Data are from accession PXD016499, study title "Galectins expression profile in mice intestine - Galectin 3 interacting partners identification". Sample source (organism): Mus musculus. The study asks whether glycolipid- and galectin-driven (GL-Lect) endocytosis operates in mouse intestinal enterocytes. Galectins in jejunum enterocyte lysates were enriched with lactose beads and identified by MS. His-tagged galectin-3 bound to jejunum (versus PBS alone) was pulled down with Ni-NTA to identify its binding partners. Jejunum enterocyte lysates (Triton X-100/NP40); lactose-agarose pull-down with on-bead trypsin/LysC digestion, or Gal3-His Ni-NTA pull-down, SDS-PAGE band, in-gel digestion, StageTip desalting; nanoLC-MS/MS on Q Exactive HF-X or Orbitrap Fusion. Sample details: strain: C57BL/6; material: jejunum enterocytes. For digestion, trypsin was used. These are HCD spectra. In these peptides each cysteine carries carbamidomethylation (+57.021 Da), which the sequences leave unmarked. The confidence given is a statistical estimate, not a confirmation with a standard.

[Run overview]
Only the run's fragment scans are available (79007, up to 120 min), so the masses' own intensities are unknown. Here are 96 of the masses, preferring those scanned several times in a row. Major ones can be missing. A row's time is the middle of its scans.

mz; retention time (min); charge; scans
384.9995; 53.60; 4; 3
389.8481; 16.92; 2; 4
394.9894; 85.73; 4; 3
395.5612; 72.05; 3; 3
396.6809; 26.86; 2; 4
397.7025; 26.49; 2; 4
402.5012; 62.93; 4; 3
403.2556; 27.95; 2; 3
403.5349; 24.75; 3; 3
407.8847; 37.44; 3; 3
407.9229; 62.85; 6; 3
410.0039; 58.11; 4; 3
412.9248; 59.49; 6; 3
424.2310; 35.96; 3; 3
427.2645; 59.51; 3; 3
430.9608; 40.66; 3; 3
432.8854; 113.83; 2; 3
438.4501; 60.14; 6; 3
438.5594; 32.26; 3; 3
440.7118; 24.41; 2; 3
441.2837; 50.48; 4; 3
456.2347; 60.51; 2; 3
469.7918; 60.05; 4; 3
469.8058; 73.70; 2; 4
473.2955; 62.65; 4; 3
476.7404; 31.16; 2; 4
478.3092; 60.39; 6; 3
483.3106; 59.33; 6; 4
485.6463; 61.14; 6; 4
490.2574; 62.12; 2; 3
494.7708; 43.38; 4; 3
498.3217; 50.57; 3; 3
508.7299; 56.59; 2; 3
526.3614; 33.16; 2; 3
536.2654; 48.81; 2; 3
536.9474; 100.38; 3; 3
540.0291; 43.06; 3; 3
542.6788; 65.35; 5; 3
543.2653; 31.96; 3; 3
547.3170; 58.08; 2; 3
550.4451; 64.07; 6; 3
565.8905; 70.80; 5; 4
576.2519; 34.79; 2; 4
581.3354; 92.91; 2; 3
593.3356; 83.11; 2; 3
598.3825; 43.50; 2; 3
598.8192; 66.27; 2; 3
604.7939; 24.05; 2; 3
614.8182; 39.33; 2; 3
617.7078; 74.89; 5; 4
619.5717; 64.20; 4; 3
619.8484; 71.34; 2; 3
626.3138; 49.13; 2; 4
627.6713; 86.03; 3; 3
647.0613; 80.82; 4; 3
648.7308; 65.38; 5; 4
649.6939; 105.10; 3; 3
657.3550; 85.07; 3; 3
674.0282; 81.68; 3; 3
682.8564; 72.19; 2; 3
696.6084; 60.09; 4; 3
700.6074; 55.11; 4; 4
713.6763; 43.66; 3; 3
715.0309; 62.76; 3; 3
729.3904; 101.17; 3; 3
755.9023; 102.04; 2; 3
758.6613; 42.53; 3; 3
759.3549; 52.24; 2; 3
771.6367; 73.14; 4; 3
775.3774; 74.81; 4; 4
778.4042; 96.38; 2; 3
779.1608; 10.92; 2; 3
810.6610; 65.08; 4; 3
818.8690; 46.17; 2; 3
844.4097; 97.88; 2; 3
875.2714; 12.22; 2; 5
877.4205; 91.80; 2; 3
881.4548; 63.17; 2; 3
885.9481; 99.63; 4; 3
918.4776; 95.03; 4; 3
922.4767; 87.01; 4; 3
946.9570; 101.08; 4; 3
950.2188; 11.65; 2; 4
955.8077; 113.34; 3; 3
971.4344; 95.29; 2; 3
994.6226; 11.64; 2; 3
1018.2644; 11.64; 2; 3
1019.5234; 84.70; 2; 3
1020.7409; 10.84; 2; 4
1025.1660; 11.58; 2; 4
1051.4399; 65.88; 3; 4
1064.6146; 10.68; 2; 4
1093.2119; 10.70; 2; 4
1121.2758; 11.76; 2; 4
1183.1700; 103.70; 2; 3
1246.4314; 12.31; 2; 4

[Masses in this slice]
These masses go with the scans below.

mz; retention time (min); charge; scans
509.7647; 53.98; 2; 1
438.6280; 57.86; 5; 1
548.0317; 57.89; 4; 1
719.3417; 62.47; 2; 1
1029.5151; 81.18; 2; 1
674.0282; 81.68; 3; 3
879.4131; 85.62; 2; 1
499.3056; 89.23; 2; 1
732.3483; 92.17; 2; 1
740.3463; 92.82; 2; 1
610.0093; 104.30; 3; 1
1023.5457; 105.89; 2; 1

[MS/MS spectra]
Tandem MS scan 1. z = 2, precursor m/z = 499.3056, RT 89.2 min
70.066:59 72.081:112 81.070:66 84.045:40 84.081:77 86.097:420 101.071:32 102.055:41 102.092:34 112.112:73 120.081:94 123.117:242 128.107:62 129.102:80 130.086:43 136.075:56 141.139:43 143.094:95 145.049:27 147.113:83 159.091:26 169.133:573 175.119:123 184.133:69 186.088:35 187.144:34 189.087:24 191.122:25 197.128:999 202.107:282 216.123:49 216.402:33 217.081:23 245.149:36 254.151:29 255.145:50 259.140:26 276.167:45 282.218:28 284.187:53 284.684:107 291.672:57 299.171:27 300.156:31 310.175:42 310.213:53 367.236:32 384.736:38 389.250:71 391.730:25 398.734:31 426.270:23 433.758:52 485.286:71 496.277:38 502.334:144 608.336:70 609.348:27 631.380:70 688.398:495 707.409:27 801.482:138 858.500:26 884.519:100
Peaks accounted for: y1 +R = 175.119 | y2 +T = 276.167 | y3 +I = 389.250 | y4 +L = 502.334 | y5 +E = 631.380 | y6 +G = 688.398 | y7 +I = 801.482 | y8 +G = 858.500 | b2 +[Delta:H(2)C(2)]-IG = 197.128 | b3 +I = 310.213 | b4 +G = 367.236 | b5 +E = 496.277 | y2-NH3 = 259.140 | a1 = 112.112 | a2 = 169.133 | a3 = 282.218 | internal IGE = 300.156 | Imm-E-H2O = 84.045 | Imm-L/I = 86.097 | Imm-E = 102.055
Call: [Delta:H(2)C(2)]-IGIGELITR (prob. 85%)

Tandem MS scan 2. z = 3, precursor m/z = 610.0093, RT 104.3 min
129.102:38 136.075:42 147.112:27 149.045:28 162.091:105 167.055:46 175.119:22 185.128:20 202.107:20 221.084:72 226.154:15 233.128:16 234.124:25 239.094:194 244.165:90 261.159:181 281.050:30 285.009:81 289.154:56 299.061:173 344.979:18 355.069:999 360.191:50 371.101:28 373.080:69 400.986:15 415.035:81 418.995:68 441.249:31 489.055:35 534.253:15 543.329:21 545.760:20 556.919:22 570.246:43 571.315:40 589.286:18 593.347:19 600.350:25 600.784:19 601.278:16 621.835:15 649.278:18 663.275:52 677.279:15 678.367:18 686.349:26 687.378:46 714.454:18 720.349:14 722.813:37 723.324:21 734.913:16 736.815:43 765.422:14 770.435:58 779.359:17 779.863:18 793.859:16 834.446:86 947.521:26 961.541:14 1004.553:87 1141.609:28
Peaks accounted for: y1 +R = 175.119 | y5 = 543.329 | y6 +G = 600.350 | y7 +S = 687.378 | y8 +F = 834.446 | y9 +I = 947.521 | y10 +G = 1004.553 | y11 +H = 1141.609 | y12 2+ +T = 621.835 | y13 2+ +L = 678.367 | y14 2+ +I = 734.913 | y15 2+ +A = 770.435 | b2 +[Delta:H(2)C(2)]-VY = 289.154 | b3 +A = 360.191 | b8 2+ = 441.249 | b10 2+ +IF = 571.315 | a2 = 261.159 | Imm-Y = 136.075
Call: [Delta:H(2)C(2)]-VYAILTHGIFSGPAISR (prob. 85%)

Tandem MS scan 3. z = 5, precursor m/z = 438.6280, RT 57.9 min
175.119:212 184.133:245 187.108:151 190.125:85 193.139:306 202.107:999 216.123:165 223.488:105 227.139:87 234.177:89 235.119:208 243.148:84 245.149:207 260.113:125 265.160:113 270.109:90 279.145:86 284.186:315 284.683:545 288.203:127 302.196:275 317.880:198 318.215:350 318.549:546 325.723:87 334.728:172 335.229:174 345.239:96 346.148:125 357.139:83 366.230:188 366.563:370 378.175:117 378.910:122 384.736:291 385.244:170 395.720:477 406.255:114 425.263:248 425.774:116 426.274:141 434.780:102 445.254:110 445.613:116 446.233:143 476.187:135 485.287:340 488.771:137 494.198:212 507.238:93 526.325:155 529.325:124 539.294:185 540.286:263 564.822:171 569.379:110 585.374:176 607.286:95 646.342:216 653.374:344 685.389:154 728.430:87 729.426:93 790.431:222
Peaks accounted for: y1 +R = 175.119 | y2 +L = 288.203 | y3 +H = 425.263 | y4 +D = 540.286 | y5 +L = 653.374 | y6 +H = 790.431 | y6 2+ = 395.720 | y7 2+ +V = 445.254 | y8 2+ +S = 488.771 | y9 2+ +T = 539.294 | y11 2+ +DV = 646.342 | b2 +HP = 235.119 | b5 +GDS = 494.198 | b6 +I = 607.286 | b9 2+ +YKD = 507.238 | b5-H2O = 476.187 | internal PGD = 270.109 | internal PGDS = 357.139
Call: HPGDSIYKDVTSVHLDHLR (prob. 99%)

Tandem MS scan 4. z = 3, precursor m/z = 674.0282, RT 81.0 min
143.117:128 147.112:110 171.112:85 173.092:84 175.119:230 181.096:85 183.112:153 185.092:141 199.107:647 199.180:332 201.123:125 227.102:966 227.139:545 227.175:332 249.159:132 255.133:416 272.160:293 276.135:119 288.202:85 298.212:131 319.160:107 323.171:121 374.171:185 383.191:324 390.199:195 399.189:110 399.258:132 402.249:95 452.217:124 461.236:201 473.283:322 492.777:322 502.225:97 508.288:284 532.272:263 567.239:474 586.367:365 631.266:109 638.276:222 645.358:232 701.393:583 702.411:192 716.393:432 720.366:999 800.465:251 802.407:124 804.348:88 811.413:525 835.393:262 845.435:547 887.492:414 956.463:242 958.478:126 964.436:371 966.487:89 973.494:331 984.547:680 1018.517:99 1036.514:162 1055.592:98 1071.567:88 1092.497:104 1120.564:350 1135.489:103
Peaks accounted for: y1 +R = 175.119 | y2 +I = 288.202 | y3 +N = 402.249 | y4 +A = 473.283 | y5 +I = 586.367 | y6 +D = 701.393 | y7 +V = 800.465 | y8 +S = 887.492 | y9 +P = 984.547 | y9 2+ = 492.777 | y10 +A = 1055.592 | y15 2+ = 811.413 | b2 +IL = 227.175 | b3 +A = 298.212 | b4 +T = 399.258 | y15-H2O 2+ = 802.407 | b10-H2O = 1018.517 | a2 = 199.180 | internal PPQ = 323.171 | internal PSVD = 399.189 | internal PPQE = 452.217 | internal PPQED = 567.239 | internal PPQEDA = 638.276
Call: ILATPPQEDAPSVDIANIR (prob. 99%)

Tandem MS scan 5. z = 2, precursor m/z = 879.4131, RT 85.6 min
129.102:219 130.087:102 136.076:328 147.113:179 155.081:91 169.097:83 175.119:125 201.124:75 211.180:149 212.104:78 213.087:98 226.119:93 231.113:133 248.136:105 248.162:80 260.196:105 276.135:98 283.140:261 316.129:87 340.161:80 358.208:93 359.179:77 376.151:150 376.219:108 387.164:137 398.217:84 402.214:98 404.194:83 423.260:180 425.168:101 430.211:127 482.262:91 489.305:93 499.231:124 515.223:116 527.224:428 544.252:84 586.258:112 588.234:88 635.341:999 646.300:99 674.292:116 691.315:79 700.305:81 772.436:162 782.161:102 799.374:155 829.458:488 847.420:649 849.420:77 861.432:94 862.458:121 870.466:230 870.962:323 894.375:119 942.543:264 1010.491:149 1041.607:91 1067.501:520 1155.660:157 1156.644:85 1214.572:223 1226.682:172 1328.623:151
Peaks accounted for: y1 +K = 147.113 | y2 +L = 260.196 | y3 +Y = 423.260 | y5 +PD = 635.341 | y7 +PD = 847.420 | y8 +Y = 1010.491 | y9 +G = 1067.501 | y10 +F = 1214.572 | y11 +N = 1328.623 | b5 = 430.211 | b6 +N = 544.252 | b7 +F = 691.315 | y1-H2O = 129.102 | y1-NH3 = 130.087 | b6-NH3 = 527.224 | b7-NH3 = 674.292 | b9-NH3 = 894.375 | a5 = 402.214 | internal GP = 155.081 | internal PA = 169.097 | internal GGP = 212.104 | internal PD = 213.087 | internal GPA = 226.119 | internal PAN = 283.140 | internal GPAN = 340.161 | internal YPD = 376.151 | internal PDPD = 425.168 | Imm-Y = 136.076
Call: FGGPANFGYPDPDYLK (prob. 99%)
Likely also present: QFGAQANVIGPWIQTK/2 at m/z 879.47, with y2 = 248.162 | b2 = 276.135 | y3 = 376.219 | b4 = 404.194 | y4 = 489.305 | y6 = 772.436 | y7 = 829.458 | y8 = 942.543 | y9 = 1041.607 | y11 = 1226.682

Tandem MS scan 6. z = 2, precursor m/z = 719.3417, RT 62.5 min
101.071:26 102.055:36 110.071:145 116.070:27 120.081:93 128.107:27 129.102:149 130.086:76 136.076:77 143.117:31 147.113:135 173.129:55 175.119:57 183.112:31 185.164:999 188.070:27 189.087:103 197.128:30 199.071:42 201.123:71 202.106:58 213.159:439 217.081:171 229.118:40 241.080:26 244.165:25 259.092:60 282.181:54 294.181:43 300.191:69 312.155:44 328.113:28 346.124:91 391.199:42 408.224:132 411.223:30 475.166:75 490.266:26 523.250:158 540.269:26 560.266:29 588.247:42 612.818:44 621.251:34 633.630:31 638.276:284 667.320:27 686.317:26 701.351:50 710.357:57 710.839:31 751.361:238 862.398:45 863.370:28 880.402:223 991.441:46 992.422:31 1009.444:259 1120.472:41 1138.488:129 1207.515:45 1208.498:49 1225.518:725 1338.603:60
Peaks accounted for: y1 +K = 147.113 | y2 +F = 294.181 | y3 +N = 408.224 | y4 +D = 523.250 | y5 +D = 638.276 | y6 +I = 751.361 | y7 +E = 880.402 | y8 +E = 1009.444 | y9 +E = 1138.488 | y10 +S = 1225.518 | y11 +L = 1338.603 | b2 +VL = 213.159 | b3 +S = 300.191 | y1-H2O = 129.102 | y1-NH3 = 130.086 | y3-NH3 = 391.199 | y5-NH3 = 621.251 | y7-H2O = 862.398 | y7-NH3 = 863.370 | y8-H2O = 991.441 | y8-NH3 = 992.422 | y9-H2O = 1120.472 | y10-H2O = 1207.515 | y10-NH3 = 1208.498 | b3-H2O = 282.181 | b4-H2O = 411.223 | b5-H2O = 540.269 | a2 = 185.164 | internal LS-CO = 173.129 | internal LS-H2O = 183.112 | internal SE-CO = 189.087 | internal SE-H2O = 199.071 | internal LS = 201.123 | internal SE = 217.081 | internal ID = 229.118 | internal EE-H2O = 241.080 | internal EE = 259.092 | internal SEE-H2O = 328.113 | internal SEE = 346.124 | internal SEEE = 475.166 | Imm-E = 102.055 | Imm-F = 120.081
Call: VLSEEEIDDNFK (prob. 99%)

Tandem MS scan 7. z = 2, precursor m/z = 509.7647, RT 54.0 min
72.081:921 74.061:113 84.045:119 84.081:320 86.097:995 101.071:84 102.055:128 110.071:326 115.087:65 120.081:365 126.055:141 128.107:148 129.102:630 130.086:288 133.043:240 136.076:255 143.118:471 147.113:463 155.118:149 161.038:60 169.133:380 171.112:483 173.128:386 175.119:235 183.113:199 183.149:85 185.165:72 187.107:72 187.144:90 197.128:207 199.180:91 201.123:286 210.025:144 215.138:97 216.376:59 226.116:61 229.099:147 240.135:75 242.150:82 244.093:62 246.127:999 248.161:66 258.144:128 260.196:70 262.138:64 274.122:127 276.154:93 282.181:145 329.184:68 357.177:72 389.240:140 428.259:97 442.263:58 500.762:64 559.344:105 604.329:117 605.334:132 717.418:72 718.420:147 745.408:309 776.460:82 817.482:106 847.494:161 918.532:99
Peaks accounted for: y1 +K = 147.113 | y2 +E = 276.154 | y3 +L = 389.240 | y5 +GI = 559.344 | y7 +GE = 745.408 | b2 +CL = 274.122 | y1-H2O = 129.102 | y1-NH3 = 130.086 | y2-H2O = 258.144 | a1 = 133.043 | a2 = 246.127 | prec-H2O 2+ = 500.762 | internal GEG = 244.093 | internal LGEG = 357.177 | Imm-E-H2O = 84.045 | Imm-K-NH3 = 84.081 | Imm-L/I = 86.097 | Imm-E = 102.055
Call: CLGEGILEK (prob. 99%)

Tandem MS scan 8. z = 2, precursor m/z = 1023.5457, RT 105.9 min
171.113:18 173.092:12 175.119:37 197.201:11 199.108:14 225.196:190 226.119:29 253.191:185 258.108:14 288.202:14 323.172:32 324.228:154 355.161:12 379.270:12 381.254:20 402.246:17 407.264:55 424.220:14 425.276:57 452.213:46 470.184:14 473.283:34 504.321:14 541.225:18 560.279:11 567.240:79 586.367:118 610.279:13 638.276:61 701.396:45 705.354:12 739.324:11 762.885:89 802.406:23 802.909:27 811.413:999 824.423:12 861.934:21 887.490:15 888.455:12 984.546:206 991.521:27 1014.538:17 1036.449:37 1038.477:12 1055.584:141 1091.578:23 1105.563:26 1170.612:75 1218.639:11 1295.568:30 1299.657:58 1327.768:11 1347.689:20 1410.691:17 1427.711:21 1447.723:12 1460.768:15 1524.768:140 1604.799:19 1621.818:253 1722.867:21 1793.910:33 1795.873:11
Against scan 4, this peptide measures about 26.01 Da heavier. Recurring here: that scan's y3, y4, y5, y6, y8, y9, y10 and y15 2+. Moved by the same mass: that scan's b2 to 253.191, b3 to 324.228, b4 to 425.276.
Peaks accounted for: y1 +R = 175.119 | y2 +I = 288.202 | y3 +N = 402.246 | y4 +A = 473.283 | y5 +I = 586.367 | y6 +D = 701.396 | y8 +SV = 887.490 | y9 +P = 984.546 | y10 +A = 1055.584 | y11 +D = 1170.612 | y12 +E = 1299.657 | y13 +Q = 1427.711 | y14 +P = 1524.768 | y14 2+ = 762.885 | y15 +P = 1621.818 | y15 2+ = 811.413 | y16 +T = 1722.867 | y16 2+ = 861.934 | y17 +A = 1793.910 | b2 +[Delta:H(2)C(2)]-IL = 253.191 | b3 +A = 324.228 | b4 +T = 425.276 | y13-NH3 = 1410.691 | y13-H2O 2+ = 705.354 | y15-NH3 = 1604.799 | y15-H2O 2+ = 802.406 | y17-H2O 2+ = 888.455 | b4-H2O = 407.264 | b5-H2O = 504.321 | a2 = 225.196 | prec-H2O 2+ = 1014.538 | internal TP-CO = 171.113 | internal AT = 173.092 | internal TP = 199.108 | internal PQ = 226.119 | internal QE = 258.108 | internal PPQ = 323.172 | internal PQE = 355.161 | internal TPPQ = 424.220 | internal PPQE = 452.213 | internal PQEDA = 541.225 | internal PPQED = 567.240 | internal PPQEDA = 638.276 | y15-H2O 2+ M+1 = 802.909
Call: [Delta:H(2)C(2)]-ILATPPQEDAPSVDIANIR (prob. 80%)

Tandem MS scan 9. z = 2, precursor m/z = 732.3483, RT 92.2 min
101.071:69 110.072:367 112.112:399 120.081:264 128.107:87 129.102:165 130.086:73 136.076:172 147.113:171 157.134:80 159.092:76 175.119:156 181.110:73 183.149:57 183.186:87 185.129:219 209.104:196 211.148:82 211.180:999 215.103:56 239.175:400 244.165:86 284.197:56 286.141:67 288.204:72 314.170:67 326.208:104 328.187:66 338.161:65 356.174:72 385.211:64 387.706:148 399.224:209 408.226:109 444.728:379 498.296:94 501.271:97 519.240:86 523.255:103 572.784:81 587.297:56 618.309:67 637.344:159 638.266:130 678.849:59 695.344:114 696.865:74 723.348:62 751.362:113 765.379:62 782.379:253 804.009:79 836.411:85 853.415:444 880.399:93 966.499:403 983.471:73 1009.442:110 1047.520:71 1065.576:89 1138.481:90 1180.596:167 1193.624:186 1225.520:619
Relative to scan 6, this peptide measures about 26.01 Da heavier. Shared peaks include that scan's y3, y4, y5, y6, y7, y8, y9 and y10. Moved by the same mass: that scan's b2 to 239.175, b3 to 326.208.
Peaks accounted for: y1 +K = 147.113 | y3 +NF = 408.226 | y4 +D = 523.255 | y5 +D = 638.266 | y6 +I = 751.362 | y7 +E = 880.399 | y8 +E = 1009.442 | y9 +E = 1138.481 | y10 +S = 1225.520 | b2 +[Delta:H(2)C(2)]-VL = 239.175 | b3 +S = 326.208 | y1-H2O = 129.102 | y1-NH3 = 130.086 | a2 = 211.180 | prec-H2O 2+ = 723.348 | Imm-F = 120.081
Call: [Delta:H(2)C(2)]-VLSEEEIDDNFK (prob. 75%)

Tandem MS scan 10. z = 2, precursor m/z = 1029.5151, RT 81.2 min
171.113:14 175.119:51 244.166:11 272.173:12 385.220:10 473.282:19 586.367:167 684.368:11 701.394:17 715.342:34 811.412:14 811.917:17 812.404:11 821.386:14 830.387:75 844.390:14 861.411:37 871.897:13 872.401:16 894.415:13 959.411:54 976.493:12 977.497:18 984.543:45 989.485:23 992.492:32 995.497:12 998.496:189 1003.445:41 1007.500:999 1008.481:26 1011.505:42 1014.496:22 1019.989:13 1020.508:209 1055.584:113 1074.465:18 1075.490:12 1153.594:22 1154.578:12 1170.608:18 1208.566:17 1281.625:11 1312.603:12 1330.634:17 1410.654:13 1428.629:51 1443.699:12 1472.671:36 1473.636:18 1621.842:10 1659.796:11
Peaks accounted for: y1 +R = 175.119 | y4 +ANI = 473.282 | y5 +I = 586.367 | y6 +D = 701.394 | y9 +PSV = 984.543 | y10 +A = 1055.584 | y11 +D = 1170.608 | y15 2+ = 830.387 | b9 = 1003.445 | b10 +A = 1074.465 | b14 = 1472.671 | y3-NH3 = 385.220 | y6-NH3 = 684.368 | y11-NH3 = 1153.594 | y15-H2O 2+ = 821.386 | y16-H2O 2+ = 871.897 | y16-NH3 2+ = 872.401 | prec-H2O 2+ = 1020.508
Call: ILATPPQEDAPSVDIANIR plus a calcium ion in place of two protons (+37.947 Da), site not determined (prob. 40%)

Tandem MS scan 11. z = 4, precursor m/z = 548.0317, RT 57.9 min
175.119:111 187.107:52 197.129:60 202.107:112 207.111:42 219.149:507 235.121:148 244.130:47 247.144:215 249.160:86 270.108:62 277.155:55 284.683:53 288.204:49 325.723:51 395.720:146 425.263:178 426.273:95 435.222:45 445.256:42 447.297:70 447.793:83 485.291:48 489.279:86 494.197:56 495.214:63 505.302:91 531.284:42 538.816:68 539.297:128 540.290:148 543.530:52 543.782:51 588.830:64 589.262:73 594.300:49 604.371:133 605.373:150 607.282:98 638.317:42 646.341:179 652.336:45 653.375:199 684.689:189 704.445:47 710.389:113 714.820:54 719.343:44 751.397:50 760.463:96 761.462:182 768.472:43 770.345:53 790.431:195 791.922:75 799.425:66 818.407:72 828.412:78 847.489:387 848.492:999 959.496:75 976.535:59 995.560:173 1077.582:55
Same neutral mass as scan 3, at another charge and at about the same time. The peaks in common include that scan's y3, y4, y5, y6, y6 2+, y7 2+, y9 2+ and y11 2+.
Peaks accounted for: y1 +R = 175.119 | y2 +L = 288.204 | y3 +H = 425.263 | y4 +D = 540.290 | y5 +L = 653.375 | y6 +H = 790.431 | y6 2+ = 395.720 | y7 2+ +V = 445.256 | y8 +S = 976.535 | y9 +T = 1077.582 | y9 2+ = 539.297 | y10 2+ +V = 588.830 | y11 2+ +D = 646.341 | y12 2+ +K = 710.389 | y13 2+ +Y = 791.922 | y17 3+ = 652.336 | y18 3+ +P = 684.689 | b2 +HP = 235.121 | b5 +GDS = 494.197 | b6 +I = 607.282 | b7 +Y = 770.345 | prec-H2O 4+ = 543.530 | prec-NH3 4+ = 543.782 | internal PGD = 270.108
Call: HPGDSIYKDVTSVHLDHLR (prob. 99%)
Likely also present: VFSGVVSTGLK/2 at m/z 547.32, with b2 = 247.144 | y5 = 505.302 | y6 = 604.371 | y8 = 760.463 | y9 = 847.489

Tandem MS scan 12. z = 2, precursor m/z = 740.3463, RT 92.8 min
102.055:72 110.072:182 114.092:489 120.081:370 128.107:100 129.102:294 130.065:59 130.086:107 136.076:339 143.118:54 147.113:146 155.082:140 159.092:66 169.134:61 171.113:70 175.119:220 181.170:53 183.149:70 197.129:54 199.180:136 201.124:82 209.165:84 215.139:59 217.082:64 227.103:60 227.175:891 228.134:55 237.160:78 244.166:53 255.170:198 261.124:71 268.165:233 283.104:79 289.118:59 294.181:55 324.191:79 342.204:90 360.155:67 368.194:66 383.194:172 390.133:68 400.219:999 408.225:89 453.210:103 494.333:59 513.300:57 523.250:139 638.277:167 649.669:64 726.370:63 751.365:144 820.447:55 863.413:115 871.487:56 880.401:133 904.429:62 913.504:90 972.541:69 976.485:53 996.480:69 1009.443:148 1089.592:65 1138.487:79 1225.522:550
Against scan 6, the neutral mass is about 42.01 Da heavier. Shared peaks include scan 6's y3, y4, y5, y6, y7, y8, y9 and y10. Moved by the same mass: scan 6's b2 to 255.170, b3 to 342.204.
Peaks accounted for: y1 +K = 147.113 | y2 +F = 294.181 | y3 +N = 408.225 | y4 +D = 523.250 | y5 +D = 638.277 | y6 +I = 751.365 | y7 +E = 880.401 | y8 +E = 1009.443 | y9 +E = 1138.487 | y10 +S = 1225.522 | b2 +[Acetyl]-VL = 255.170 | b3 +S = 342.204 | y1-H2O = 129.102 | y1-NH3 = 130.086 | b2-H2O = 237.160 | b3-H2O = 324.191 | a1 = 114.092 | a2 = 227.175 | internal LS = 201.124 | internal SE = 217.082 | Imm-E = 102.055 | Imm-F = 120.081
Call: [Acetyl]-VLSEEEIDDNFK (prob. 75%)

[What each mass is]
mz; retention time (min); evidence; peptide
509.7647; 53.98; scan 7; CLGEGILEK
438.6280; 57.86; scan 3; HPGDSIYKDVTSVHLDHLR
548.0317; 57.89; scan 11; HPGDSIYKDVTSVHLDHLR
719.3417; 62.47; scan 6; VLSEEEIDDNFK
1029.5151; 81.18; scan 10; ILATPPQEDAPSVDIANIR and a calcium ion in place of two protons (+37.947 Da), position not fixed by the fragments (only a guess)
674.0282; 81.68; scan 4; ILATPPQEDAPSVDIANIR
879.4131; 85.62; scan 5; FGGPANFGYPDPDYLK
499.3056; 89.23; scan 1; [Delta:H(2)C(2)]-IGIGELITR
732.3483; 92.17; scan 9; [Delta:H(2)C(2)]-VLSEEEIDDNFK (uncertain)
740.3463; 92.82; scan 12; [Acetyl]-VLSEEEIDDNFK (uncertain)
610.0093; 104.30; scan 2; [Delta:H(2)C(2)]-VYAILTHGIFSGPAISR
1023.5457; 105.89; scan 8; [Delta:H(2)C(2)]-ILATPPQEDAPSVDIANIR (uncertain)